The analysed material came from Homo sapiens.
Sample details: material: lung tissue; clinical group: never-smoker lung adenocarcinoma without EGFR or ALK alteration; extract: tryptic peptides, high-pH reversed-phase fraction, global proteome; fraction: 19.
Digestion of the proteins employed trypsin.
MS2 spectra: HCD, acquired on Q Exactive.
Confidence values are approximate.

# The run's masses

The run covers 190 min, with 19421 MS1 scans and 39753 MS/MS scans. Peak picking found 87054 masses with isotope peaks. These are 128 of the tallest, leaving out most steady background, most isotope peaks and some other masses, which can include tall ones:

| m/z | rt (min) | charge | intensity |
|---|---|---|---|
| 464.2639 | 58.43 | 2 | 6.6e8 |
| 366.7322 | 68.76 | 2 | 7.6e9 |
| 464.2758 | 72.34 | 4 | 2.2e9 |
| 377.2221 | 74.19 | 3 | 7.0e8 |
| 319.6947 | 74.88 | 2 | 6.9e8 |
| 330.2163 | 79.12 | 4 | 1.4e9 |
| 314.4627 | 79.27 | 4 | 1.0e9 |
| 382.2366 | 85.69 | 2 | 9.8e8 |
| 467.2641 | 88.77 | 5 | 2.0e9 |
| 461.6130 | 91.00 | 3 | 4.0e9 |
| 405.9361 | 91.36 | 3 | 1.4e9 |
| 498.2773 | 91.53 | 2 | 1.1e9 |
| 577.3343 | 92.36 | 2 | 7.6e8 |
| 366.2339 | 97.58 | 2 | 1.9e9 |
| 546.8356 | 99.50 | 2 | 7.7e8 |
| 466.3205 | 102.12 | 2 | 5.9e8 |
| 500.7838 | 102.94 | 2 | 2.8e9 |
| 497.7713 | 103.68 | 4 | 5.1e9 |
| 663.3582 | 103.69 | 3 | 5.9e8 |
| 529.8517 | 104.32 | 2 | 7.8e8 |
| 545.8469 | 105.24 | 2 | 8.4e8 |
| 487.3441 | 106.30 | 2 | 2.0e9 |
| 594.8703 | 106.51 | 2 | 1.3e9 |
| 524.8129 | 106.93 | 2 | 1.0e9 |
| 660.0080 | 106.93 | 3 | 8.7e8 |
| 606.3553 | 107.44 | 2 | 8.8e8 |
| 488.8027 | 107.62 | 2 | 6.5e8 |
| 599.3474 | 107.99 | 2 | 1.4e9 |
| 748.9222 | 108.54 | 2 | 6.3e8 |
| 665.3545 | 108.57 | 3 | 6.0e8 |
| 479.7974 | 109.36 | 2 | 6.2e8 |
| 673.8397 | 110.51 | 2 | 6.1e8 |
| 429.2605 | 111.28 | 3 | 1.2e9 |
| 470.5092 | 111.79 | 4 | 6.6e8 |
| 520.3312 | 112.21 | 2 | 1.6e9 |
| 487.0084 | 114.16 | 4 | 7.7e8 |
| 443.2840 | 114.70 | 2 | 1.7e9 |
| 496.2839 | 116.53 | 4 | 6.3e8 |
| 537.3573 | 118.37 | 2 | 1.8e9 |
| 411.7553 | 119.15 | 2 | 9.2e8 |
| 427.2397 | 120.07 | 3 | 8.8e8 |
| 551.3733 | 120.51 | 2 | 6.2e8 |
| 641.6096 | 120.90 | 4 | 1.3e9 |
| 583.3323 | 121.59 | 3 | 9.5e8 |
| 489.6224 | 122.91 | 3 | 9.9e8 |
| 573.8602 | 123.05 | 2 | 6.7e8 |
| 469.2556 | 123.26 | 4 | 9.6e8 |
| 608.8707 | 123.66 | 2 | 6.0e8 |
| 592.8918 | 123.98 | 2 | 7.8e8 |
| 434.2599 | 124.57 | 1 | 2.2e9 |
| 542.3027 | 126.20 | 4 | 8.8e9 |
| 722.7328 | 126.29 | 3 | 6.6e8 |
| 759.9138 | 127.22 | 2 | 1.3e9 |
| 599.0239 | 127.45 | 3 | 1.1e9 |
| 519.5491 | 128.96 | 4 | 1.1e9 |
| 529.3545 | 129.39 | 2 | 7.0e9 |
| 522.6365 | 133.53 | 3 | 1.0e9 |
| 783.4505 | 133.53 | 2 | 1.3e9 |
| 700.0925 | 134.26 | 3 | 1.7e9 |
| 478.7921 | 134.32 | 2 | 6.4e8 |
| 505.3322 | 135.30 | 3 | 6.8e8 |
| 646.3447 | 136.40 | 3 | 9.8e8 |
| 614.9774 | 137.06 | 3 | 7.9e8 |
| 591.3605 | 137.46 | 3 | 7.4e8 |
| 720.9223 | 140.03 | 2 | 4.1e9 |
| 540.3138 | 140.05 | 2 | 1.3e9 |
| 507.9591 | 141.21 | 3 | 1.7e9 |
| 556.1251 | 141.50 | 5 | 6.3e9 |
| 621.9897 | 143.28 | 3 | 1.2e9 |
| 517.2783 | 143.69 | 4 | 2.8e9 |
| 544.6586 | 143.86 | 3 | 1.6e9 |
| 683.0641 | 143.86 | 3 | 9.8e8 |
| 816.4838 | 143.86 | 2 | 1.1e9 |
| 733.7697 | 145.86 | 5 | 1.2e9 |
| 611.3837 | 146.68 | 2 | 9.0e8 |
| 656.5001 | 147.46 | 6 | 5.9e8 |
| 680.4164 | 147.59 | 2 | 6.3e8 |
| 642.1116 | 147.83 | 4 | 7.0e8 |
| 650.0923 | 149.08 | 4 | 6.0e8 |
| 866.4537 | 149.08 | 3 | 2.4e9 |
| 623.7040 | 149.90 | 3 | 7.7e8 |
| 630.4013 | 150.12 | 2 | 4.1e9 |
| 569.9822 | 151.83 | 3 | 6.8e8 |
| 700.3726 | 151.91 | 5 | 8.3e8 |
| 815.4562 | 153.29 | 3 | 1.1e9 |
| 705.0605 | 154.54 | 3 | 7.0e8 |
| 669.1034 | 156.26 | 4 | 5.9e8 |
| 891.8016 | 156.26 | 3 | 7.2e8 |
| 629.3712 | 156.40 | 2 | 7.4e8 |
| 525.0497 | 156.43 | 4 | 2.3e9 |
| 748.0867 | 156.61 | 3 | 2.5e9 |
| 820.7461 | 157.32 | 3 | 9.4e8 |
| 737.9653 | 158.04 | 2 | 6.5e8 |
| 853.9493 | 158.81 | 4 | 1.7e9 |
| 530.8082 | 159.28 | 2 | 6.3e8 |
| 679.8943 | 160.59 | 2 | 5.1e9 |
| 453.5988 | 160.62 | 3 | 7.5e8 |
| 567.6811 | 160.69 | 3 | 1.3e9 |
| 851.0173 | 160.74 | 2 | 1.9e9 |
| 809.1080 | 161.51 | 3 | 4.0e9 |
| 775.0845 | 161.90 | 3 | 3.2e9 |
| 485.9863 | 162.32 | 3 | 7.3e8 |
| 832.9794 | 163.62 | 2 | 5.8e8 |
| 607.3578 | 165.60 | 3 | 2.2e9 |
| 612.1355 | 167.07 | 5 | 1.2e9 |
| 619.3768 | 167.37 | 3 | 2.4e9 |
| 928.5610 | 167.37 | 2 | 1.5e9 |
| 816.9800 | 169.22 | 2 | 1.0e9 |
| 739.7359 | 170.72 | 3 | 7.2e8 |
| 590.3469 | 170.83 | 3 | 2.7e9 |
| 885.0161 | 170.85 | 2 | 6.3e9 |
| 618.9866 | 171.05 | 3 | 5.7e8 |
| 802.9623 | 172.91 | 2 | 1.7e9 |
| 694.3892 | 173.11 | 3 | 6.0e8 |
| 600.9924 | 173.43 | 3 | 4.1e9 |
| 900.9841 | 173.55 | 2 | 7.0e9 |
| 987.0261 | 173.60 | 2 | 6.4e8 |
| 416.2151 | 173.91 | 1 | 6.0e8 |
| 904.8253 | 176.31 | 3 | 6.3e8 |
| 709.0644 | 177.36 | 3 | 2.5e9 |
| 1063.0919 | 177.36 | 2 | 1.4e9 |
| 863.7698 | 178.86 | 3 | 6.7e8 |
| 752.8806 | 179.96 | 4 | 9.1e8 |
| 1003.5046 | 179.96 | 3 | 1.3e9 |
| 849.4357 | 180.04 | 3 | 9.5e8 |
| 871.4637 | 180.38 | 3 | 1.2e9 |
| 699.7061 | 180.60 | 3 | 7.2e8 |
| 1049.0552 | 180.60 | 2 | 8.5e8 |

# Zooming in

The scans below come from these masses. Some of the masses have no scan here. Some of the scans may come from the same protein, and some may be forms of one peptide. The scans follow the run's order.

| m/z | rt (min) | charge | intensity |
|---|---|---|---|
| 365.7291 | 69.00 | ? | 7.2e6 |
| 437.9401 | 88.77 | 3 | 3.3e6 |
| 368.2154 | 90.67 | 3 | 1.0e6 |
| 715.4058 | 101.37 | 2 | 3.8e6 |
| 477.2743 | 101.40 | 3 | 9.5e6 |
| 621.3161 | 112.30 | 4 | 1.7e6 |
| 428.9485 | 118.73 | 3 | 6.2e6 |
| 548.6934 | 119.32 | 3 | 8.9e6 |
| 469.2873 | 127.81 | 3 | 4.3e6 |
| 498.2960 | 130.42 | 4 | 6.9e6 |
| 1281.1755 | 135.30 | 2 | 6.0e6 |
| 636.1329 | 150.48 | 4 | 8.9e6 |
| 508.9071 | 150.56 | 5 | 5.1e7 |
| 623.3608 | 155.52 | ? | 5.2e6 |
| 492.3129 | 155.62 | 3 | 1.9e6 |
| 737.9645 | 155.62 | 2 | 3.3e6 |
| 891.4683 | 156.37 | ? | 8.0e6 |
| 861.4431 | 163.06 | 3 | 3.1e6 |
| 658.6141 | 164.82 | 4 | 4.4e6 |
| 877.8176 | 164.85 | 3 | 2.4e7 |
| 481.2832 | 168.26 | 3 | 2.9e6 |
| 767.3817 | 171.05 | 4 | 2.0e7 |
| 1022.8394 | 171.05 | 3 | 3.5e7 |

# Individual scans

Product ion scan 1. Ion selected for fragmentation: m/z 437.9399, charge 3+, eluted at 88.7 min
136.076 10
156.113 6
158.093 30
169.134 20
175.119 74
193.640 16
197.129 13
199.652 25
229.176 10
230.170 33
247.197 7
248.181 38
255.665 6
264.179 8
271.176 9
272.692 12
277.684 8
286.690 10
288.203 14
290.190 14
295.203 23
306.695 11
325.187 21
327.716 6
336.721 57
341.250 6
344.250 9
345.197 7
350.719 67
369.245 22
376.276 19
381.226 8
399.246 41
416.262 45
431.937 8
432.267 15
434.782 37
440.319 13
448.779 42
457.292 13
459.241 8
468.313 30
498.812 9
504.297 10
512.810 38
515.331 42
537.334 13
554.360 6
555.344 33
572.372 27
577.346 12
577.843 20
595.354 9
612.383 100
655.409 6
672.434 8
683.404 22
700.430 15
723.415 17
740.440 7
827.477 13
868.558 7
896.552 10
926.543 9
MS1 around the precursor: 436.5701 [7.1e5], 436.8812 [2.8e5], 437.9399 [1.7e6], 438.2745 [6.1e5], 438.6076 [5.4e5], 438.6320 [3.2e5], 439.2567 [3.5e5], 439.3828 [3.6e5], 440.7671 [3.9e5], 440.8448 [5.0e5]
Putative peptide: [TMT6plex]-RVSQPVQLR, 99%
Interpreted peaks:
136.076 10 [unassigned]
156.113 6 [unassigned]
158.093 30 [y1-NH3]
169.134 20 [internal-PV-CO]
175.119 74 [y1]
193.640 16 [b1++]
197.129 13 [internal-PV]
199.652 25 [unassigned]
229.176 10 [unassigned]
230.170 33 [whole tag]
247.197 7 [unassigned]
248.181 38 [unassigned]
255.665 6 [unassigned]
264.179 8 [unassigned]
271.176 9 [y2-NH3]
272.692 12 [unassigned]
277.684 8 [b3-H2O++]
286.690 10 [b3++]
288.203 14 [y2]
290.190 14 [unassigned]
295.203 23 [unassigned]
306.695 11 [y5++]
325.187 21 [internal-QPV]
327.716 6 [unassigned]
336.721 57 [unassigned]
341.250 6 [unassigned]
344.250 9 [unassigned]
345.197 7 [unassigned]
350.719 67 [b4++]
369.245 22 [unassigned]
376.276 19 [unassigned]
381.226 8 [unassigned]
399.246 41 [b5++]
416.262 45 [y3]
431.937 8 [p-H2O+++]
432.267 15 [p-NH3+++]
434.782 37 [unassigned]
440.319 13 [unassigned]
448.779 42 [b6++]
457.292 13 [unassigned]
459.241 8 [unassigned]
468.313 30 [b2-NH3]
498.812 9 [unassigned]
504.297 10 [b7-NH3++]
512.810 38 [b7++]
515.331 42 [y4]
537.334 13 [unassigned]
554.360 6 [b3-H2O]
555.344 33 [b3-NH3]
572.372 27 [b3]
577.346 12 [unassigned]
577.843 20 [unassigned]
595.354 9 [y5-NH3]
612.383 100 [y5]
655.409 6 [unassigned]
672.434 8 [a4]
683.404 22 [b4-NH3]
700.430 15 [b4]
723.415 17 [y6-NH3]
740.440 7 [y6]
827.477 13 [y7]
868.558 7 [a6]
896.552 10 [b6]
926.543 9 [y8]

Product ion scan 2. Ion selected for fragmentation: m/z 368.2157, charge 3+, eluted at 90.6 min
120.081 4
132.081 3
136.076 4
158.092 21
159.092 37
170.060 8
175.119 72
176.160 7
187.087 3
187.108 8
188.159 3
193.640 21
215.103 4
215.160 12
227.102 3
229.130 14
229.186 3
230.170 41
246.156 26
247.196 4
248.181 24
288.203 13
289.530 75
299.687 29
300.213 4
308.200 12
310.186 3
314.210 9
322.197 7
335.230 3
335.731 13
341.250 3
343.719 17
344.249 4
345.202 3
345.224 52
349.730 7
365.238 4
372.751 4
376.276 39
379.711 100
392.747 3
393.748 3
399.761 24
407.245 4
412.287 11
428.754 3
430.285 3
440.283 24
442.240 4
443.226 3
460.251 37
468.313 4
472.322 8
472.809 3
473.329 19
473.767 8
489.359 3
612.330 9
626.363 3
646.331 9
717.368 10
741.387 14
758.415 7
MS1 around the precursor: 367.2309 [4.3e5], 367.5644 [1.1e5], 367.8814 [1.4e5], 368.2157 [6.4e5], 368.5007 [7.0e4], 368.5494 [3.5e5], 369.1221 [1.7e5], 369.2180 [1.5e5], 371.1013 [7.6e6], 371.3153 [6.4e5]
Putative peptide: [TMT6plex]-RAWDVAR, 99%
Interpreted peaks:
120.081 4 [unassigned]
132.081 3 [unassigned]
136.076 4 [unassigned]
158.092 21 [y1-NH3]
159.092 37 [immonium W]
170.060 8 [unassigned]
175.119 72 [y1]
176.160 7 [unassigned]
187.087 3 [unassigned]
187.108 8 [internal-DV-CO]
188.159 3 [unassigned]
193.640 21 [b1++]
215.103 4 [internal-DV]
215.160 12 [unassigned]
227.102 3 [unassigned]
229.130 14 [y2-NH3]
229.186 3 [unassigned]
230.170 41 [whole tag]
246.156 26 [y2]
247.196 4 [unassigned]
248.181 24 [unassigned]
288.203 13 [unassigned]
289.530 75 [unassigned]
299.687 29 [unassigned]
300.213 4 [unassigned]
308.200 12 [unassigned]
310.186 3 [unassigned]
314.210 9 [unassigned]
322.197 7 [b3++]
335.230 3 [unassigned]
335.731 13 [unassigned]
341.250 3 [unassigned]
343.719 17 [unassigned]
344.249 4 [unassigned]
345.202 3 [unassigned]
345.224 52 [y3]
349.730 7 [unassigned]
365.238 4 [unassigned]
372.751 4 [unassigned]
376.276 39 [unassigned]
379.711 100 [b4++]
392.747 3 [unassigned]
393.748 3 [unassigned]
399.761 24 [unassigned]
407.245 4 [unassigned]
412.287 11 [unassigned]
428.754 3 [unassigned]
430.285 3 [unassigned]
440.283 24 [b2-NH3]
442.240 4 [y4-H2O]
443.226 3 [y4-NH3]
460.251 37 [y4]
468.313 4 [unassigned]
472.322 8 [unassigned]
472.809 3 [unassigned]
473.329 19 [unassigned]
473.767 8 [unassigned]
489.359 3 [unassigned]
612.330 9 [unassigned]
626.363 3 [b3-NH3]
646.331 9 [y5]
717.368 10 [y6]
741.387 14 [b4-NH3]
758.415 7 [b4]

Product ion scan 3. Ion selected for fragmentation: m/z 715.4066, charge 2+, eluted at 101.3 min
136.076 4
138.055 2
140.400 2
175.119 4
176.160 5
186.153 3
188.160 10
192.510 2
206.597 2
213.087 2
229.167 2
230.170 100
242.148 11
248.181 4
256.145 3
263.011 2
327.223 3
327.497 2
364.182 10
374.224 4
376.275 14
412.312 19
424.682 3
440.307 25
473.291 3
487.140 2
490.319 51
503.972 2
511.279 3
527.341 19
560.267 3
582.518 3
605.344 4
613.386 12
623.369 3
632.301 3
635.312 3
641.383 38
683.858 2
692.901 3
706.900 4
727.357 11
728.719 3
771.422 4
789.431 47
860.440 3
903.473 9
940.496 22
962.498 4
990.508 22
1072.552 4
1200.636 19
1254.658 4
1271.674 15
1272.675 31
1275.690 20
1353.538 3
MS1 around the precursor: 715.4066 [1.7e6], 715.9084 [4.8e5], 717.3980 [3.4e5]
Putative peptide: [TMT6plex]-PISNPSDNK[TMT6plex], 99%
Interpreted peaks:
136.076 4 [unassigned]
138.055 2 [unassigned]
140.400 2 [unassigned]
175.119 4 [unassigned]
176.160 5 [unassigned]
186.153 3 [unassigned]
188.160 10 [unassigned]
192.510 2 [unassigned]
206.597 2 [unassigned]
213.087 2 [unassigned]
229.167 2 [unassigned]
230.170 100 [whole tag]
242.148 11 [unassigned]
248.181 4 [unassigned]
256.145 3 [unassigned]
263.011 2 [unassigned]
327.223 3 [b1]
327.497 2 [unassigned]
364.182 10 [unassigned]
374.224 4 [unassigned]
376.275 14 [y1]
412.312 19 [a2]
424.682 3 [unassigned]
440.307 25 [b2]
473.291 3 [y2-NH3]
487.140 2 [unassigned]
490.319 51 [y2]
503.972 2 [unassigned]
511.279 3 [unassigned]
527.341 19 [b3]
560.267 3 [unassigned]
582.518 3 [unassigned]
605.344 4 [y3]
613.386 12 [a4]
623.369 3 [b4-H2O]
632.301 3 [unassigned]
635.312 3 [unassigned]
641.383 38 [b4]
683.858 2 [unassigned]
692.901 3 [unassigned]
706.900 4 [p-NH3++]
727.357 11 [unassigned]
728.719 3 [unassigned]
771.422 4 [y5-H2O]
789.431 47 [y5]
860.440 3 [unassigned]
903.473 9 [y6]
940.496 22 [b7]
962.498 4 [unassigned]
990.508 22 [y7]
1072.552 4 [unassigned]
1200.636 19 [unassigned]
1254.658 4 [unassigned]
1271.674 15 [unassigned]
1272.675 31 [unassigned]
1275.690 20 [unassigned]
1353.538 3 [unassigned]

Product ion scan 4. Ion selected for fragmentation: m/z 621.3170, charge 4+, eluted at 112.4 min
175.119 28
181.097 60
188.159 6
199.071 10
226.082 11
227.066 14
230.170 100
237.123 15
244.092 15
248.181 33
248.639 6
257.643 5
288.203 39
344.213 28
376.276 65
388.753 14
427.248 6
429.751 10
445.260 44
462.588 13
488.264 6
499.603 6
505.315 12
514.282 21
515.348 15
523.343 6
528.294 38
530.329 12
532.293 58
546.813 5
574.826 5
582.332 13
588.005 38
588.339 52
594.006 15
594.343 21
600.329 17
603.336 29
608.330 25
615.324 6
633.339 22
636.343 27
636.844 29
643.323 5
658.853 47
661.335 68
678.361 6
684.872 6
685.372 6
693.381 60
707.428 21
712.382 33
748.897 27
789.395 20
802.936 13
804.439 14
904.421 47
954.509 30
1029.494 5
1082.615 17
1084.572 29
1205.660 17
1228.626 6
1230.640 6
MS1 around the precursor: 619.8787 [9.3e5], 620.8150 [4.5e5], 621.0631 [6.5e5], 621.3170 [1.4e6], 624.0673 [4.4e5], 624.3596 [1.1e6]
Putative peptide: [TMT6plex]-NTSEQDQPM[Oxidation]GGWEMIRK[TMT6plex] isolated at M+1, 75%; or [TMT6plex]-NTSEQDQP[Oxidation]MGGWEMIRK[TMT6plex] isolated at M+1, 15%
Localization is not certain.
Interpreted peaks (first sequence):
175.119 28 [unassigned]
181.097 60 [unassigned]
188.159 6 [unassigned]
199.071 10 [unassigned]
226.082 11 [unassigned]
227.066 14 [unassigned]
230.170 100 [whole tag]
237.123 15 [unassigned]
244.092 15 [unassigned]
248.181 33 [unassigned]
248.639 6 [unassigned]
257.643 5 [unassigned]
288.203 39 [unassigned]
344.213 28 [b1]
376.276 65 [y1]
388.753 14 [y4++]
427.248 6 [b2-H2O]
429.751 10 [unassigned]
445.260 44 [b2]
462.588 13 [unassigned]
488.264 6 [unassigned]
499.603 6 [unassigned]
505.315 12 [unassigned]
514.282 21 [b3-H2O]
515.348 15 [y2-NH3]
523.343 6 [unassigned]
528.294 38 [unassigned]
530.329 12 [unassigned]
532.293 58 [b3]
546.813 5 [unassigned]
574.826 5 [y7++]
582.332 13 [unassigned]
588.005 38 [unassigned]
588.339 52 [unassigned]
594.006 15 [unassigned]
594.343 21 [unassigned]
600.329 17 [unassigned]
603.336 29 [y8++]
608.330 25 [unassigned]
615.324 6 [unassigned]
633.339 22 [a4]
636.343 27 [unassigned]
636.844 29 [unassigned]
643.323 5 [b4-H2O]
658.853 47 [unassigned]
661.335 68 [b4]
678.361 6 [unassigned]
684.872 6 [unassigned]
685.372 6 [unassigned]
693.381 60 [unassigned]
707.428 21 [unassigned]
712.382 33 [unassigned]
748.897 27 [unassigned]
789.395 20 [b5]
802.936 13 [unassigned]
804.439 14 [unassigned]
904.421 47 [b6]
954.509 30 [unassigned]
1029.494 5 [unassigned]
1082.615 17 [unassigned]
1084.572 29 [unassigned]
1205.660 17 [y8]
1228.626 6 [unassigned]
1230.640 6 [unassigned]

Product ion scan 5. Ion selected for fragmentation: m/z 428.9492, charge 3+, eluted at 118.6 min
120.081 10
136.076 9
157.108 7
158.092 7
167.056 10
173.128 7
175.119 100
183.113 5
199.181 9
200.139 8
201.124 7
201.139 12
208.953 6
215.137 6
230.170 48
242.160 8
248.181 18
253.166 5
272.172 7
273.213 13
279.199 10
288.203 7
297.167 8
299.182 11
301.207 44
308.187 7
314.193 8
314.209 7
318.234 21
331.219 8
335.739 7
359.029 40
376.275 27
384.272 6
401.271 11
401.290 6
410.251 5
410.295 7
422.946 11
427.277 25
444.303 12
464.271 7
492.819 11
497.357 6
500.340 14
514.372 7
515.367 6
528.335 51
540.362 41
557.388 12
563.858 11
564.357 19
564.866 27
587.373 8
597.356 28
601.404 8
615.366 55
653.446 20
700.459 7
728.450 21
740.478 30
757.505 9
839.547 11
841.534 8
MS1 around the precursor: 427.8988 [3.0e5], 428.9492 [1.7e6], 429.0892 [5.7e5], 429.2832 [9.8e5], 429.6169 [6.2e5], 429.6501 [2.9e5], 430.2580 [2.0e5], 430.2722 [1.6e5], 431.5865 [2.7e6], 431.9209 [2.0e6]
Putative peptide: [TMT6plex]-AQVSLLIRR, 99%
Interpreted peaks:
120.081 10 [unassigned]
136.076 9 [unassigned]
157.108 7 [y1-H2O]
158.092 7 [y1-NH3]
167.056 10 [unassigned]
173.128 7 [internal-SL-CO]
175.119 100 [y1]
183.113 5 [internal-SL-H2O]
199.181 9 [unassigned]
200.139 8 [unassigned]
201.124 7 [internal-SL]
201.139 12 [unassigned]
208.953 6 [unassigned]
215.137 6 [unassigned]
230.170 48 [whole tag]
242.160 8 [unassigned]
248.181 18 [unassigned]
253.166 5 [unassigned]
272.172 7 [unassigned]
273.213 13 [a1]
279.199 10 [y4++]
288.203 7 [unassigned]
297.167 8 [unassigned]
299.182 11 [unassigned]
301.207 44 [b1]
308.187 7 [unassigned]
314.193 8 [y2-NH3]
314.209 7 [internal-SLL]
318.234 21 [unassigned]
331.219 8 [y2]
335.739 7 [y5++]
359.029 40 [unassigned]
376.275 27 [unassigned]
384.272 6 [unassigned]
401.271 11 [a2]
401.290 6 [unassigned]
410.251 5 [unassigned]
410.295 7 [unassigned]
422.946 11 [p-H2O+++]
427.277 25 [y3-NH3]
444.303 12 [y3]
464.271 7 [unassigned]
492.819 11 [y8++]
497.357 6 [unassigned]
500.340 14 [a3]
514.372 7 [unassigned]
515.367 6 [unassigned]
528.335 51 [b3]
540.362 41 [y4-NH3]
557.388 12 [y4]
563.858 11 [unassigned]
564.357 19 [unassigned]
564.866 27 [unassigned]
587.373 8 [a4]
597.356 28 [b4-H2O]
601.404 8 [unassigned]
615.366 55 [b4]
653.446 20 [y5-NH3]
700.459 7 [a5]
728.450 21 [b5]
740.478 30 [y6-NH3]
757.505 9 [y6]
839.547 11 [y7-NH3]
841.534 8 [b6]

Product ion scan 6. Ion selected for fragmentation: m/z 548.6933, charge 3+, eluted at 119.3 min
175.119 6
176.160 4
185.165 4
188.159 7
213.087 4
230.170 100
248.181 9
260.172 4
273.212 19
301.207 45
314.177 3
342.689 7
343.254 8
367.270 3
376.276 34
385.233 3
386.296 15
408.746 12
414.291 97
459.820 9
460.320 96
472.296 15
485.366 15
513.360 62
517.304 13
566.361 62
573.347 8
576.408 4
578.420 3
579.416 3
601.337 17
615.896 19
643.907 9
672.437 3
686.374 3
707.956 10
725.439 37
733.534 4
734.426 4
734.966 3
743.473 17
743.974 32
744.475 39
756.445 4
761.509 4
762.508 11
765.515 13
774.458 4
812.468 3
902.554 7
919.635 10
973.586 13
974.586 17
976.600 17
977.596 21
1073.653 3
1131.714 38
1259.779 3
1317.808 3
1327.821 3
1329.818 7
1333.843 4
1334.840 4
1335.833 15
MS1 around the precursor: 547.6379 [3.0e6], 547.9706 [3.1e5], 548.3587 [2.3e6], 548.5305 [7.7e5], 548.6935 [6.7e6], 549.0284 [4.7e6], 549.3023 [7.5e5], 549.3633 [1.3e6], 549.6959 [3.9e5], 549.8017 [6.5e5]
Putative peptide: [TMT6plex]-ALVPDSVK[TMT6plex]K[TMT6plex], 99%
Interpreted peaks:
175.119 6 [unassigned]
176.160 4 [unassigned]
185.165 4 [unassigned]
188.159 7 [unassigned]
213.087 4 [internal-PD]
230.170 100 [whole tag]
248.181 9 [unassigned]
260.172 4 [unassigned]
273.212 19 [a1]
301.207 45 [b1]
314.177 3 [unassigned]
342.689 7 [unassigned]
343.254 8 [unassigned]
367.270 3 [y2++]
376.276 34 [y1]
385.233 3 [unassigned]
386.296 15 [a2]
408.746 12 [unassigned]
414.291 97 [b2]
459.820 9 [unassigned]
460.320 96 [y4++]
472.296 15 [unassigned]
485.366 15 [a3]
513.360 62 [b3]
517.304 13 [unassigned]
566.361 62 [y6++]
573.347 8 [unassigned]
576.408 4 [unassigned]
578.420 3 [unassigned]
579.416 3 [unassigned]
601.337 17 [unassigned]
615.896 19 [y7++]
643.907 9 [unassigned]
672.437 3 [y8++]
686.374 3 [unassigned]
707.956 10 [unassigned]
725.439 37 [b5]
733.534 4 [y2]
734.426 4 [unassigned]
734.966 3 [unassigned]
743.473 17 [unassigned]
743.974 32 [unassigned]
744.475 39 [unassigned]
756.445 4 [internal-PDSVK[TMT6plex]]
761.509 4 [unassigned]
762.508 11 [unassigned]
765.515 13 [unassigned]
774.458 4 [unassigned]
812.468 3 [b6]
902.554 7 [unassigned]
919.635 10 [y4]
973.586 13 [unassigned]
974.586 17 [unassigned]
976.600 17 [unassigned]
977.596 21 [unassigned]
1073.653 3 [unassigned]
1131.714 38 [y6]
1259.779 3 [unassigned]
1317.808 3 [unassigned]
1327.821 3 [unassigned]
1329.818 7 [unassigned]
1333.843 4 [unassigned]
1334.840 4 [unassigned]
1335.833 15 [unassigned]

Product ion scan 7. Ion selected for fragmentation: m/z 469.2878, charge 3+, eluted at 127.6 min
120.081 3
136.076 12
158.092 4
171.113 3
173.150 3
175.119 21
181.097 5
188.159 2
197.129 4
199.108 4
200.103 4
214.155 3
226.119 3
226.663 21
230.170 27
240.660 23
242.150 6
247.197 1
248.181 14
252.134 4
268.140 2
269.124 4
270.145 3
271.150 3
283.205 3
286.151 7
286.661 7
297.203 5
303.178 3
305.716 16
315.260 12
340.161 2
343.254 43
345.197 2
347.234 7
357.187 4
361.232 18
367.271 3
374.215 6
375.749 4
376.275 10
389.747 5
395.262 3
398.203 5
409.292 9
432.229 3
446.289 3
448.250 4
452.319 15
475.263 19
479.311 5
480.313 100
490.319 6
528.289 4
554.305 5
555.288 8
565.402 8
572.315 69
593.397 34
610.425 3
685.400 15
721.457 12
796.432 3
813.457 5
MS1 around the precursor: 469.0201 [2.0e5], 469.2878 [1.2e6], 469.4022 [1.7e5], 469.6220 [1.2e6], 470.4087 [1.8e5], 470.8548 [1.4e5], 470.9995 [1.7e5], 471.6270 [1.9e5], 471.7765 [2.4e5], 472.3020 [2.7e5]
Putative peptide: [TMT6plex]-LHLQLPTAQR, 99%
Interpreted peaks:
120.081 3 [unassigned]
136.076 12 [unassigned]
158.092 4 [y1-NH3]
171.113 3 [internal-PT-CO]
173.150 3 [unassigned]
175.119 21 [y1]
181.097 5 [internal-PT-H2O]
188.159 2 [unassigned]
197.129 4 [unassigned]
199.108 4 [internal-PT]
200.103 4 [internal-AQ]
214.155 3 [internal-LQ-CO]
226.119 3 [unassigned]
226.663 21 [unassigned]
230.170 27 [whole tag]
240.660 23 [b2++]
242.150 6 [internal-LQ]
247.197 1 [unassigned]
248.181 14 [unassigned]
252.134 4 [internal-PTA-H2O]
268.140 2 [unassigned]
269.124 4 [unassigned]
270.145 3 [internal-PTA]
271.150 3 [unassigned]
283.205 3 [unassigned]
286.151 7 [y2-NH3]
286.661 7 [y5++]
297.203 5 [b3++]
303.178 3 [y2]
305.716 16 [unassigned]
315.260 12 [a1]
340.161 2 [unassigned]
343.254 43 [b1]
345.197 2 [unassigned]
347.234 7 [unassigned]
357.187 4 [y3-NH3]
361.232 18 [b4++]
367.271 3 [unassigned]
374.215 6 [y3]
375.749 4 [unassigned]
376.275 10 [unassigned]
389.747 5 [unassigned]
395.262 3 [unassigned]
398.203 5 [internal-PTAQ]
409.292 9 [unassigned]
432.229 3 [unassigned]
446.289 3 [unassigned]
448.250 4 [unassigned]
452.319 15 [a2]
475.263 19 [y4]
479.311 5 [unassigned]
480.313 100 [b2]
490.319 6 [unassigned]
528.289 4 [unassigned]
554.305 5 [y5-H2O]
555.288 8 [y5-NH3]
565.402 8 [a3]
572.315 69 [y5]
593.397 34 [b3]
610.425 3 [unassigned]
685.400 15 [y6]
721.457 12 [b4]
796.432 3 [y7-NH3]
813.457 5 [y7]

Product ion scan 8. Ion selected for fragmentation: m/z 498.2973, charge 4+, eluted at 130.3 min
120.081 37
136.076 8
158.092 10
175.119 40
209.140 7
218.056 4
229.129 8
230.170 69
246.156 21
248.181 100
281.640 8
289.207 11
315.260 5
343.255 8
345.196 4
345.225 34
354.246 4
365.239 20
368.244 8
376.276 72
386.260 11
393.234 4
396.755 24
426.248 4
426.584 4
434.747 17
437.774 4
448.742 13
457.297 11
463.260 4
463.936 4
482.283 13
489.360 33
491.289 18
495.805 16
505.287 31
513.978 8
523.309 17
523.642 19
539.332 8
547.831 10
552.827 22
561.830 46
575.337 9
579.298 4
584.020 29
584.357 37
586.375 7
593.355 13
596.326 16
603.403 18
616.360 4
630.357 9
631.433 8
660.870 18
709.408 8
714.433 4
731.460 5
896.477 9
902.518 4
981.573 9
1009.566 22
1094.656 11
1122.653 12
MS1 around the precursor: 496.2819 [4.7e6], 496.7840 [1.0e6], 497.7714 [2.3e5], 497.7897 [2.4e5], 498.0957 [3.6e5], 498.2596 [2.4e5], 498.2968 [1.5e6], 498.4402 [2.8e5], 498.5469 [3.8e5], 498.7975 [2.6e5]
Putative peptide: [TMT6plex]-YREFAILHQNLK[TMT6plex], 99%
Interpreted peaks:
120.081 37 [immonium F]
136.076 8 [immonium Y]
158.092 10 [unassigned]
175.119 40 [unassigned]
209.140 7 [unassigned]
218.056 4 [unassigned]
229.129 8 [unassigned]
230.170 69 [whole tag]
246.156 21 [unassigned]
248.181 100 [unassigned]
281.640 8 [unassigned]
289.207 11 [unassigned]
315.260 5 [unassigned]
343.255 8 [unassigned]
345.196 4 [unassigned]
345.225 34 [unassigned]
354.246 4 [unassigned]
365.239 20 [a1]
368.244 8 [unassigned]
376.276 72 [y1]
386.260 11 [unassigned]
393.234 4 [b1]
396.755 24 [unassigned]
426.248 4 [y5-NH3++]
426.584 4 [unassigned]
434.747 17 [unassigned]
437.774 4 [unassigned]
448.742 13 [b5++]
457.297 11 [unassigned]
463.260 4 [b9+++]
463.936 4 [unassigned]
482.283 13 [unassigned]
489.360 33 [y2]
491.289 18 [unassigned]
495.805 16 [unassigned]
505.287 31 [b6++]
513.978 8 [unassigned]
523.309 17 [unassigned]
523.642 19 [unassigned]
539.332 8 [y7-NH3++]
547.831 10 [unassigned]
552.827 22 [b7-H2O++]
561.830 46 [b7++]
575.337 9 [unassigned]
579.298 4 [unassigned]
584.020 29 [unassigned]
584.357 37 [unassigned]
586.375 7 [y3-NH3]
593.355 13 [unassigned]
596.326 16 [unassigned]
603.403 18 [y3]
616.360 4 [unassigned]
630.357 9 [b8++]
631.433 8 [unassigned]
660.870 18 [unassigned]
709.408 8 [unassigned]
714.433 4 [y4-NH3]
731.460 5 [y4]
896.477 9 [b5]
902.518 4 [unassigned]
981.573 9 [a6]
1009.566 22 [b6]
1094.656 11 [a7]
1122.653 12 [b7]

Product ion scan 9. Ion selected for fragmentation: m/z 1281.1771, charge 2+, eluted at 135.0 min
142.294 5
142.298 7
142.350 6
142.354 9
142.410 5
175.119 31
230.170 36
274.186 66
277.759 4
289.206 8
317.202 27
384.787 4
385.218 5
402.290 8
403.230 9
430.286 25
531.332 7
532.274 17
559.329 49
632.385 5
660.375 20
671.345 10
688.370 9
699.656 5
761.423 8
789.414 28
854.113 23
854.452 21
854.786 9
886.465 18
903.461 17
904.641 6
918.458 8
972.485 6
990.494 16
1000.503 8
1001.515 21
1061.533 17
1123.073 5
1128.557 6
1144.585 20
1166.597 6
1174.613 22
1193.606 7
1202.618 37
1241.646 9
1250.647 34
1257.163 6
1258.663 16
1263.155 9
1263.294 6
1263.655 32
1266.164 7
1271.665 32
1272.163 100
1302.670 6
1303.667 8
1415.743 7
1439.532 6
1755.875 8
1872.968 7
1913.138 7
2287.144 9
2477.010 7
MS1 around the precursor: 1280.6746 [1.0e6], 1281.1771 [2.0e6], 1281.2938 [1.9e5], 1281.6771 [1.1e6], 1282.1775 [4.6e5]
Putative peptide: [TMT6plex]-SLETENSALQLQVTEREEVR isolated at M+1, 99%
Interpreted peaks:
142.294 5 [unassigned]
142.298 7 [unassigned]
142.350 6 [unassigned]
142.354 9 [unassigned]
142.410 5 [unassigned]
175.119 31 [y1]
230.170 36 [whole tag]
274.186 66 [y2]
277.759 4 [unassigned]
289.206 8 [a1]
317.202 27 [b1]
384.787 4 [unassigned]
385.218 5 [y3-H2O]
402.290 8 [a2]
403.230 9 [y3]
430.286 25 [b2]
531.332 7 [a3]
532.274 17 [y4]
559.329 49 [b3]
632.385 5 [a4]
660.375 20 [b4]
671.345 10 [y5-NH3]
688.370 9 [y5]
699.656 5 [unassigned]
761.423 8 [a5]
789.414 28 [b5]
854.113 23 [unassigned]
854.452 21 [unassigned]
854.786 9 [unassigned]
886.465 18 [y15++]
903.461 17 [b6]
904.641 6 [unassigned]
918.458 8 [y7]
972.485 6 [b7-H2O]
990.494 16 [b7]
1000.503 8 [y8-NH3]
1001.515 21 [y17++]
1061.533 17 [b8]
1123.073 5 [unassigned]
1128.557 6 [y9-NH3]
1144.585 20 [unassigned]
1166.597 6 [unassigned]
1174.613 22 [b9]
1193.606 7 [b19++]
1202.618 37 [unassigned]
1241.646 9 [y10-NH3]
1250.647 34 [unassigned]
1257.163 6 [unassigned]
1258.663 16 [y10]
1263.155 9 [unassigned]
1263.294 6 [unassigned]
1263.655 32 [unassigned]
1266.164 7 [unassigned]
1271.665 32 [p-H2O++]
1272.163 100 [p-NH3++]
1302.670 6 [b10]
1303.667 8 [b10 isotope]
1415.743 7 [b11]
1439.532 6 [unassigned]
1755.875 8 [unassigned]
1872.968 7 [b15]
1913.138 7 [unassigned]
2287.144 9 [b18]
2477.010 7 [unassigned]

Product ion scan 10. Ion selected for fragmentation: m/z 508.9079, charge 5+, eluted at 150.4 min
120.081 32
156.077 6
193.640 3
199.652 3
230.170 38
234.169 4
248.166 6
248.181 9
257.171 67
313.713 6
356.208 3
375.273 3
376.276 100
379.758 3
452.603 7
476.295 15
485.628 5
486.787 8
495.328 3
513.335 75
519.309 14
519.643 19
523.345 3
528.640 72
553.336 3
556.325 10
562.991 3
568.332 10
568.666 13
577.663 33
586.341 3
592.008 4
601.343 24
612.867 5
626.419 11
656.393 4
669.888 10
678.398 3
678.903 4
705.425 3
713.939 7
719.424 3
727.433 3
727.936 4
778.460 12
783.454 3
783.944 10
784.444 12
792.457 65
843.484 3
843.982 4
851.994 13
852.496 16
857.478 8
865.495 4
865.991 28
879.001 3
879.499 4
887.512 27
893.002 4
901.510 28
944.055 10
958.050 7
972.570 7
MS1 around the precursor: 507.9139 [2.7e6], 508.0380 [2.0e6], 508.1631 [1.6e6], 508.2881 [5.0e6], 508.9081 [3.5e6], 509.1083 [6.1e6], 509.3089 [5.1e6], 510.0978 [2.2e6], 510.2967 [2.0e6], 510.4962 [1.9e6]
Putative peptide: [TMT6plex]-RVTSIADRLNVEFALIHK[TMT6plex], 99%
Interpreted peaks:
120.081 32 [immonium F]
156.077 6 [unassigned]
193.640 3 [b1++]
199.652 3 [unassigned]
230.170 38 [whole tag]
234.169 4 [b2-H2O++]
248.166 6 [unassigned]
248.181 9 [unassigned]
257.171 67 [y2++]
313.713 6 [y3++]
356.208 3 [unassigned]
375.273 3 [unassigned]
376.276 100 [y1]
379.758 3 [unassigned]
452.603 7 [b10+++]
476.295 15 [unassigned]
485.628 5 [b11+++]
486.787 8 [b7++]
495.328 3 [unassigned]
513.335 75 [y2]
519.309 14 [unassigned]
519.643 19 [unassigned]
523.345 3 [unassigned]
528.640 72 [b12+++]
553.336 3 [unassigned]
556.325 10 [b8-NH3++]
562.991 3 [unassigned]
568.332 10 [unassigned]
568.666 13 [unassigned]
577.663 33 [b13+++]
586.341 3 [unassigned]
592.008 4 [unassigned]
601.343 24 [b14+++]
612.867 5 [b9-NH3++]
626.419 11 [y3]
656.393 4 [b4-NH3]
669.888 10 [b10-NH3++]
678.398 3 [b10++]
678.903 4 [b10++ isotope]
705.425 3 [unassigned]
713.939 7 [unassigned]
719.424 3 [b11-NH3++]
727.433 3 [unassigned]
727.936 4 [b11++]
778.460 12 [unassigned]
783.454 3 [b12-H2O++]
783.944 10 [b12-NH3++]
784.444 12 [b12-NH3++ isotope]
792.457 65 [b12++]
843.484 3 [unassigned]
843.982 4 [unassigned]
851.994 13 [unassigned]
852.496 16 [unassigned]
857.478 8 [b13-NH3++]
865.495 4 [unassigned]
865.991 28 [b13++]
879.001 3 [unassigned]
879.499 4 [unassigned]
887.512 27 [unassigned]
893.002 4 [b14-NH3++]
901.510 28 [b14++]
944.055 10 [unassigned]
958.050 7 [b15++]
972.570 7 [b7]

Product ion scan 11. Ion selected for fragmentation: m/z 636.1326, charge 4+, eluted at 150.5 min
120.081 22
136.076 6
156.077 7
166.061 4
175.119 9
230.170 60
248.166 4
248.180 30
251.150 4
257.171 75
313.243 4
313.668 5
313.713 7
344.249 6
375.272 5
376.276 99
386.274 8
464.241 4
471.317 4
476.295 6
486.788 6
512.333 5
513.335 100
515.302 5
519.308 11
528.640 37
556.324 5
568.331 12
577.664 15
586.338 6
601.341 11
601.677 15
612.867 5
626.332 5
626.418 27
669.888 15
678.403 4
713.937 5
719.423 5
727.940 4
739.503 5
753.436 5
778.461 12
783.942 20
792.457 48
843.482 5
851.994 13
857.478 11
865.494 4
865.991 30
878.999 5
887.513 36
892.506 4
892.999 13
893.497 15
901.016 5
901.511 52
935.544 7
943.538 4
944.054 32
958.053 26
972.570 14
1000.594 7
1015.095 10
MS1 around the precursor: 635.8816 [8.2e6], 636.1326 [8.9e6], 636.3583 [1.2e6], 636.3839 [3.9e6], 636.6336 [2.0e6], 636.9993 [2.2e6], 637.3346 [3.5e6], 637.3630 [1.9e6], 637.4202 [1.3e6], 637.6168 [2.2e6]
Putative peptide: [TMT6plex]-RVTSIADRLNVEFALIHK[TMT6plex] isolated at M+1, 99%
Interpreted peaks:
120.081 22 [immonium F]
136.076 6 [unassigned]
156.077 7 [unassigned]
166.061 4 [unassigned]
175.119 9 [unassigned]
230.170 60 [whole tag]
248.166 4 [unassigned]
248.180 30 [unassigned]
251.150 4 [internal-IH]
257.171 75 [y2++]
313.243 4 [unassigned]
313.668 5 [unassigned]
313.713 7 [y3++]
344.249 6 [unassigned]
375.272 5 [unassigned]
376.276 99 [y1]
386.274 8 [b1]
464.241 4 [unassigned]
471.317 4 [unassigned]
476.295 6 [unassigned]
486.788 6 [b7++]
512.333 5 [unassigned]
513.335 100 [y2]
515.302 5 [unassigned]
519.308 11 [unassigned]
528.640 37 [b12+++]
556.324 5 [b8-NH3++]
568.331 12 [unassigned]
577.664 15 [b13+++]
586.338 6 [unassigned]
601.341 11 [b14+++]
601.677 15 [b14+++ isotope]
612.867 5 [b9-NH3++]
626.332 5 [unassigned]
626.418 27 [y3]
669.888 15 [b10-NH3++]
678.403 4 [b10++]
713.937 5 [unassigned]
719.423 5 [b11-NH3++]
727.940 4 [b11++]
739.503 5 [y4]
753.436 5 [unassigned]
778.461 12 [unassigned]
783.942 20 [b12-NH3++]
792.457 48 [b12++]
843.482 5 [unassigned]
851.994 13 [unassigned]
857.478 11 [b13-NH3++]
865.494 4 [unassigned]
865.991 30 [b13++]
878.999 5 [unassigned]
887.513 36 [unassigned]
892.506 4 [b14-H2O++]
892.999 13 [b14-NH3++]
893.497 15 [b14-NH3++ isotope]
901.016 5 [unassigned]
901.511 52 [b14++]
935.544 7 [unassigned]
943.538 4 [unassigned]
944.054 32 [unassigned]
958.053 26 [b15++]
972.570 14 [b7]
1000.594 7 [unassigned]
1015.095 10 [unassigned]

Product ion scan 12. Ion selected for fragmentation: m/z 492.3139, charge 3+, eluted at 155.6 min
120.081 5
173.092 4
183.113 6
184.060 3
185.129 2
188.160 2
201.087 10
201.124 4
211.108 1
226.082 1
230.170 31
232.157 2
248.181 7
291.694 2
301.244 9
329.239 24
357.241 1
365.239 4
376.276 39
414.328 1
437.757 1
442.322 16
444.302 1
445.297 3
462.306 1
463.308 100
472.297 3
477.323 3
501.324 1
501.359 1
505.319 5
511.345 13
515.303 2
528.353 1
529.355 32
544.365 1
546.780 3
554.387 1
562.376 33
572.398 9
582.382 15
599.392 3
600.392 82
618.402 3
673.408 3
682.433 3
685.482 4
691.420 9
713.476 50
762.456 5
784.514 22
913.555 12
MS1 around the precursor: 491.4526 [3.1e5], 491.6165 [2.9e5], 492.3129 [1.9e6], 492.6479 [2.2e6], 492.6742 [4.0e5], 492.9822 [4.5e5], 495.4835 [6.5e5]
Putative peptide: [TMT6plex]-VISALAEVSK[TMT6plex], 99%
Interpreted peaks:
120.081 5 [unassigned]
173.092 4 [internal-AE-CO]
183.113 6 [internal-IS-H2O]
184.060 3 [unassigned]
185.129 2 [internal-AL]
188.160 2 [unassigned]
201.087 10 [internal-AE]
201.124 4 [internal-IS]
211.108 1 [unassigned]
226.082 1 [unassigned]
230.170 31 [whole tag]
232.157 2 [y2++]
248.181 7 [unassigned]
291.694 2 [unassigned]
301.244 9 [a1]
329.239 24 [b1]
357.241 1 [unassigned]
365.239 4 [unassigned]
376.276 39 [y1]
414.328 1 [a2]
437.757 1 [unassigned]
442.322 16 [b2]
444.302 1 [unassigned]
445.297 3 [y2-H2O]
462.306 1 [unassigned]
463.308 100 [y2]
472.297 3 [unassigned]
477.323 3 [unassigned]
501.324 1 [unassigned]
501.359 1 [a3]
505.319 5 [unassigned]
511.345 13 [b3-H2O]
515.303 2 [unassigned]
528.353 1 [unassigned]
529.355 32 [b3]
544.365 1 [y3-H2O]
546.780 3 [unassigned]
554.387 1 [unassigned]
562.376 33 [y3]
572.398 9 [a4]
582.382 15 [b4-H2O]
599.392 3 [unassigned]
600.392 82 [b4]
618.402 3 [unassigned]
673.408 3 [y4-H2O]
682.433 3 [unassigned]
685.482 4 [a5]
691.420 9 [y4]
713.476 50 [b5]
762.456 5 [y5]
784.514 22 [b6]
913.555 12 [b7]

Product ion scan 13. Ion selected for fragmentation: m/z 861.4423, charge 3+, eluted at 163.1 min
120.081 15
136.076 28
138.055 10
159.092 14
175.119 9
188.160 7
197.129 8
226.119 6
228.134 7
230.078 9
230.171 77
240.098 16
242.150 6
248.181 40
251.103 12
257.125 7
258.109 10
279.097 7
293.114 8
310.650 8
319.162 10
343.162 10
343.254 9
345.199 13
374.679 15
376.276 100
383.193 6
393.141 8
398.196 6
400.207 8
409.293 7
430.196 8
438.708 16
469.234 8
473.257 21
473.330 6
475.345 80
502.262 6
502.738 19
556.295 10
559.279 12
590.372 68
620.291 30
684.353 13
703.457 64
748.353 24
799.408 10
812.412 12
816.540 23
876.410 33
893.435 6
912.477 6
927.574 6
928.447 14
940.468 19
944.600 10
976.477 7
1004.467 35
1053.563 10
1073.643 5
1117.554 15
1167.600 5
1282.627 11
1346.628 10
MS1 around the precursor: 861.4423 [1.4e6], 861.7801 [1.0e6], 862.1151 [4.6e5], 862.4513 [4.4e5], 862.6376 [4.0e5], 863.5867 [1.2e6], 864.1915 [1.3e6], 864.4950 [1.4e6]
Putative peptide: [TMT6plex]-DQM[Oxidation]QQQLNDYEQLLDVK[TMT6plex], 99%
Interpreted peaks:
120.081 15 [unassigned]
136.076 28 [immonium Y]
138.055 10 [unassigned]
159.092 14 [unassigned]
175.119 9 [unassigned]
188.160 7 [unassigned]
197.129 8 [unassigned]
226.119 6 [unassigned]
228.134 7 [internal-LN]
230.078 9 [internal-ND]
230.171 77 [whole tag]
240.098 16 [internal-EQ-H2O]
242.150 6 [internal-QL]
248.181 40 [unassigned]
251.103 12 [internal-DY-CO]
257.125 7 [internal-QQ]
258.109 10 [internal-EQ]
279.097 7 [internal-DY]
293.114 8 [internal-YE]
310.650 8 [unassigned]
319.162 10 [unassigned]
343.162 10 [internal-LND]
343.254 9 [unassigned]
345.199 13 [b1]
374.679 15 [unassigned]
376.276 100 [y1]
383.193 6 [unassigned]
393.141 8 [internal-NDY]
398.196 6 [unassigned]
400.207 8 [unassigned]
409.293 7 [unassigned]
430.196 8 [unassigned]
438.708 16 [unassigned]
469.234 8 [unassigned]
473.257 21 [b2]
473.330 6 [unassigned]
475.345 80 [y2]
502.262 6 [unassigned]
502.738 19 [unassigned]
556.295 10 [b3-CH4SO]
559.279 12 [unassigned]
590.372 68 [y3]
620.291 30 [b3]
684.353 13 [b4-CH4SO]
703.457 64 [y4]
748.353 24 [b4]
799.408 10 [unassigned]
812.412 12 [b5-CH4SO]
816.540 23 [y5]
876.410 33 [b5]
893.435 6 [unassigned]
912.477 6 [unassigned]
927.574 6 [y6-NH3]
928.447 14 [unassigned]
940.468 19 [b6-CH4SO]
944.600 10 [y6]
976.477 7 [a6]
1004.467 35 [b6]
1053.563 10 [unassigned]
1073.643 5 [y7]
1117.554 15 [b7]
1167.600 5 [b8-CH4SO]
1282.627 11 [b9-CH4SO]
1346.628 10 [b9]

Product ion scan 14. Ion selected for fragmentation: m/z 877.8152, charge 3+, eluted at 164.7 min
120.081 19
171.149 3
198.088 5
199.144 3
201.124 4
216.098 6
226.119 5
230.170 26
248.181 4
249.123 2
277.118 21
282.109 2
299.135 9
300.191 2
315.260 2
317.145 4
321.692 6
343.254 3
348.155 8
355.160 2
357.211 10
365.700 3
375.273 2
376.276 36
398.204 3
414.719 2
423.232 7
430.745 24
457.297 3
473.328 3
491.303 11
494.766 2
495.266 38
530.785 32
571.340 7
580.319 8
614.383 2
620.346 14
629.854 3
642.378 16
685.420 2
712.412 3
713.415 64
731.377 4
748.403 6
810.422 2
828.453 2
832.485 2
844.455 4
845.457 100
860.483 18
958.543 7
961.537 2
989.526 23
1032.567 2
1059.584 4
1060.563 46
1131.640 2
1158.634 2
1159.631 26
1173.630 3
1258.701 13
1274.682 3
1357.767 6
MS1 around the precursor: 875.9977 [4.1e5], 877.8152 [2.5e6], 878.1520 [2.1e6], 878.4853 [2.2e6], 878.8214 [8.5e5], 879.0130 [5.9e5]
Putative peptide: [TMT6plex]-INNAAFEAVVVTNTIPQEDK[TMT6plex], 99%
Interpreted peaks:
120.081 19 [immonium F]
171.149 3 [internal-VV-CO]
198.088 5 [internal-TN-H2O]
199.144 3 [internal-VV]
201.124 4 [internal-VT]
216.098 6 [internal-TN]
226.119 5 [internal-PQ]
230.170 26 [whole tag]
248.181 4 [unassigned]
249.123 2 [internal-FE-CO]
277.118 21 [internal-FE]
282.109 2 [unassigned]
299.135 9 [internal-TNT-H2O]
300.191 2 [internal-VVT]
315.260 2 [a1]
317.145 4 [internal-TNT]
321.692 6 [unassigned]
343.254 3 [b1]
348.155 8 [internal-AFE]
355.160 2 [internal-PQE]
357.211 10 [unassigned]
365.700 3 [y4-H2O++]
375.273 2 [unassigned]
376.276 36 [y1]
398.204 3 [unassigned]
414.719 2 [y5-NH3++]
423.232 7 [y5++]
430.745 24 [unassigned]
457.297 3 [b2]
473.328 3 [unassigned]
491.303 11 [y2]
494.766 2 [unassigned]
495.266 38 [unassigned]
530.785 32 [unassigned]
571.340 7 [b3]
580.319 8 [unassigned]
614.383 2 [a4]
620.346 14 [y3]
629.854 3 [unassigned]
642.378 16 [b4]
685.420 2 [a5]
712.412 3 [unassigned]
713.415 64 [b5]
731.377 4 [y4-NH3]
748.403 6 [y4]
810.422 2 [unassigned]
828.453 2 [unassigned]
832.485 2 [a6]
844.455 4 [unassigned]
845.457 100 [y5]
860.483 18 [b6]
958.543 7 [y6]
961.537 2 [a7]
989.526 23 [b7]
1032.567 2 [a8]
1059.584 4 [y7]
1060.563 46 [b8]
1131.640 2 [a9]
1158.634 2 [unassigned]
1159.631 26 [b9]
1173.630 3 [y8]
1258.701 13 [b10]
1274.682 3 [y9]
1357.767 6 [b11]

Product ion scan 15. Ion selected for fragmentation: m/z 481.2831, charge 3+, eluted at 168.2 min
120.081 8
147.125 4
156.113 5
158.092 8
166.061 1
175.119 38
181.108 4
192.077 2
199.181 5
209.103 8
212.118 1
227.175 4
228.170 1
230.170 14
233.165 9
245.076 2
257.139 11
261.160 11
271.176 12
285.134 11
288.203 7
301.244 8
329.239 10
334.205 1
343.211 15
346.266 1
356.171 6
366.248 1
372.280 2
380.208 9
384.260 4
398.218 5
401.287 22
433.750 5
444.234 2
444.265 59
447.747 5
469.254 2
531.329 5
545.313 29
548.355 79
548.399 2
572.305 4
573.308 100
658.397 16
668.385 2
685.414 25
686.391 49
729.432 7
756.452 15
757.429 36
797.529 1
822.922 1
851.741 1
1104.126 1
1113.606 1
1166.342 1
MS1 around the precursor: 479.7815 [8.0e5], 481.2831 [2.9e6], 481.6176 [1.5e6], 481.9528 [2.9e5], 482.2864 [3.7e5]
Putative peptide: [TMT6plex]-VDELAHFLLR, 99%
Interpreted peaks:
120.081 8 [immonium F]
147.125 4 [unassigned]
156.113 5 [unassigned]
158.092 8 [y1-NH3]
166.061 1 [unassigned]
175.119 38 [y1]
181.108 4 [internal-AH-CO]
192.077 2 [unassigned]
199.181 5 [internal-LL-CO]
209.103 8 [internal-AH]
212.118 1 [unassigned]
227.175 4 [internal-LL]
228.170 1 [unassigned]
230.170 14 [whole tag]
233.165 9 [internal-FL-CO]
245.076 2 [internal-DE]
257.139 11 [internal-HF-CO]
261.160 11 [internal-FL]
271.176 12 [y2-NH3]
285.134 11 [internal-HF]
288.203 7 [y2]
301.244 8 [a1]
329.239 10 [b1]
334.205 1 [unassigned]
343.211 15 [y5++]
346.266 1 [unassigned]
356.171 6 [internal-AHF]
366.248 1 [unassigned]
372.280 2 [unassigned]
380.208 9 [unassigned]
384.260 4 [y3-NH3]
398.218 5 [internal-HFL]
401.287 22 [y3]
433.750 5 [unassigned]
444.234 2 [unassigned]
444.265 59 [b2]
447.747 5 [b6++]
469.254 2 [internal-LAHF]
531.329 5 [y4-NH3]
545.313 29 [a3]
548.355 79 [y4]
548.399 2 [unassigned]
572.305 4 [unassigned]
573.308 100 [b3]
658.397 16 [a4]
668.385 2 [b4-H2O]
685.414 25 [y5]
686.391 49 [b4]
729.432 7 [a5]
756.452 15 [y6]
757.429 36 [b5]
797.529 1 [unassigned]
822.922 1 [unassigned]
851.741 1 [unassigned]
1104.126 1 [unassigned]
1113.606 1 [y9]
1166.342 1 [unassigned]

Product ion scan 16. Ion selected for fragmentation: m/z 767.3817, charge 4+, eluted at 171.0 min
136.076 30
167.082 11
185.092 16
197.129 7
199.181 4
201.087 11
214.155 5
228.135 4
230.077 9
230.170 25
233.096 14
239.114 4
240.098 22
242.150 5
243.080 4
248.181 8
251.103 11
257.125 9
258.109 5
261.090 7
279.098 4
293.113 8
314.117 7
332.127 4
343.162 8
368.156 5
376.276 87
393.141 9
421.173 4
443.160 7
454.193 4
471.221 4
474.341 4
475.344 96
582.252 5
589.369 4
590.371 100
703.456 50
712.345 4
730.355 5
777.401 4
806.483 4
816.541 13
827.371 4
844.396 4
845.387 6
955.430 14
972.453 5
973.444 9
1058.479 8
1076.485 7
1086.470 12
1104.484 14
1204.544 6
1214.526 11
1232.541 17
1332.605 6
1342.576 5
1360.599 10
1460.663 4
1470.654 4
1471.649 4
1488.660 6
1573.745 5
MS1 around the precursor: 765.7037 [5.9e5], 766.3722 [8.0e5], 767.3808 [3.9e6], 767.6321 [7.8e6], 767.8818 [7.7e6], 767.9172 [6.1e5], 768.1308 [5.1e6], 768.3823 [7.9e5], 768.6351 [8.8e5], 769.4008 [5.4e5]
Compared with scan 13, this peptide measures about 484.19 Da heavier. Recurring here: that scan's y1, y2, y3, y4 and y5. Moved by the same mass: scan 13's b3 to 1104.484 (b9 here), b4 to 1232.541 (b10 here), b5 to 1360.599 (b11 here), b6 to 1488.660 (b12 here).
Putative peptide: EMAEIRDQMQQQLNDYEQLLDVK[TMT6plex], 99%
Interpreted peaks:
136.076 30 [immonium Y]
167.082 11 [unassigned]
185.092 16 [unassigned]
197.129 7 [unassigned]
199.181 4 [unassigned]
201.087 11 [internal-AE]
214.155 5 [internal-QL-CO]
228.135 4 [internal-LN]
230.077 9 [internal-ND]
230.170 25 [whole tag]
233.096 14 [a2]
239.114 4 [unassigned]
240.098 22 [internal-EQ-H2O]
242.150 5 [internal-QL]
243.080 4 [b2-H2O]
248.181 8 [unassigned]
251.103 11 [internal-DY-CO]
257.125 9 [internal-QQ]
258.109 5 [internal-EQ]
261.090 7 [b2]
279.098 4 [internal-DY]
293.113 8 [internal-YE]
314.117 7 [b3-H2O]
332.127 4 [b3]
343.162 8 [internal-LND]
368.156 5 [unassigned]
376.276 87 [y1]
393.141 9 [internal-NDY]
421.173 4 [internal-YEQ]
443.160 7 [b4-H2O]
454.193 4 [unassigned]
471.221 4 [internal-QLND]
474.341 4 [unassigned]
475.344 96 [y2]
582.252 5 [unassigned]
589.369 4 [unassigned]
590.371 100 [y3]
703.456 50 [y4]
712.345 4 [b6-H2O]
730.355 5 [b6]
777.401 4 [unassigned]
806.483 4 [unassigned]
816.541 13 [y5]
827.371 4 [b7-H2O]
844.396 4 [unassigned]
845.387 6 [b7]
955.430 14 [b8-H2O]
972.453 5 [unassigned]
973.444 9 [b8]
1058.479 8 [unassigned]
1076.485 7 [a9]
1086.470 12 [b9-H2O]
1104.484 14 [b9]
1204.544 6 [a10]
1214.526 11 [b10-H2O]
1232.541 17 [b10]
1332.605 6 [a11]
1342.576 5 [unassigned]
1360.599 10 [b11]
1460.663 4 [a12]
1470.654 4 [b12-H2O]
1471.649 4 [b12-H2O isotope]
1488.660 6 [b12]
1573.745 5 [unassigned]

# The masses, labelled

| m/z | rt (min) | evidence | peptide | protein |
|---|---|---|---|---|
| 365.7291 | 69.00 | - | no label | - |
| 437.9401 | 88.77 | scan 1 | [TMT6plex]-RVSQPVQLR | KIF1B (or a close relative) |
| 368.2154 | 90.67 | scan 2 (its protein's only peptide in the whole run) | [TMT6plex]-RAWDVAR | MVK (rests on one peptide) |
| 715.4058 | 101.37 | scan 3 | [TMT6plex]-PISNPSDNK[TMT6plex] | TGOLN2 |
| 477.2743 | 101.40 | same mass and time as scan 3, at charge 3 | [TMT6plex]-PISNPSDNK[TMT6plex] | TGOLN2 |
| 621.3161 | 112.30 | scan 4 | [TMT6plex]-NTSEQDQPM[Oxidation]GGWEMIRK[TMT6plex] isolated at M+1 (site uncertain) | LMNB1 |
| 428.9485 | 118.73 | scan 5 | [TMT6plex]-AQVSLLIRR | PHB2 |
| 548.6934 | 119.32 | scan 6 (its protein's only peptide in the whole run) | [TMT6plex]-ALVPDSVK[TMT6plex]K[TMT6plex] | ENY2 (rests on one peptide) |
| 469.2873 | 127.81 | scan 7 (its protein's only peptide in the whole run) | [TMT6plex]-LHLQLPTAQR | TRAF6 (rests on one peptide) |
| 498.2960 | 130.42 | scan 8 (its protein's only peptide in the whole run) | [TMT6plex]-YREFAILHQNLK[TMT6plex] | SNX27 (rests on one peptide) |
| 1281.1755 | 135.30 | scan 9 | [TMT6plex]-SLETENSALQLQVTEREEVR isolated at M+1 | LMNB1 |
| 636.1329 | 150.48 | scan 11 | [TMT6plex]-RVTSIADRLNVEFALIHK[TMT6plex] isolated at M+1 | PRPS2 |
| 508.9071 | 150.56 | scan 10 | [TMT6plex]-RVTSIADRLNVEFALIHK[TMT6plex] | PRPS2 |
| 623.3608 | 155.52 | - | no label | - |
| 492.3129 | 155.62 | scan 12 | [TMT6plex]-VISALAEVSK[TMT6plex] | KIF1B (or a close relative) |
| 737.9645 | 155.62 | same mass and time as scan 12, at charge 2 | [TMT6plex]-VISALAEVSK[TMT6plex] | KIF1B (or a close relative) |
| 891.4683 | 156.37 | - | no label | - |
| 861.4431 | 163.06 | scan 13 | [TMT6plex]-DQM[Oxidation]QQQLNDYEQLLDVK[TMT6plex] | LMNB1 |
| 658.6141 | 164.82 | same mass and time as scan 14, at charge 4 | [TMT6plex]-INNAAFEAVVVTNTIPQEDK[TMT6plex] | PRPS2 |
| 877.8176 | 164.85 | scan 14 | [TMT6plex]-INNAAFEAVVVTNTIPQEDK[TMT6plex] | PRPS2 |
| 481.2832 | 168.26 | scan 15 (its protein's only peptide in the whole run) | [TMT6plex]-VDELAHFLLR | MAGEA4 (rests on one peptide) |
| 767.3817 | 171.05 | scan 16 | EMAEIRDQMQQQLNDYEQLLDVK[TMT6plex] | LMNB1 |
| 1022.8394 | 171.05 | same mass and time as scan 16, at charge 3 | EMAEIRDQMQQQLNDYEQLLDVK[TMT6plex] | LMNB1 |

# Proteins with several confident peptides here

- Scans 1 and 12: 2 peptides of Isoform 3 of Kinesin-like protein KIF1B (KIF1B, O60333-3). These scans cover residues 281-290 and 565-573 of its 1153 residues. Each could also come from a close relative.
- Scans 4, 9, 13 and 16: 4 peptides of Lamin-B1 (LMNB1, P20700). These scans cover residues 52-71, 345-367 and 458-474 of its 586 residues.
- Scans 10, 11 and 14: 2 peptides of Ribose-phosphate pyrophosphokinase 2 (PRPS2, P11908). These scans cover residues 177-194 and 261-280 of its 318 residues.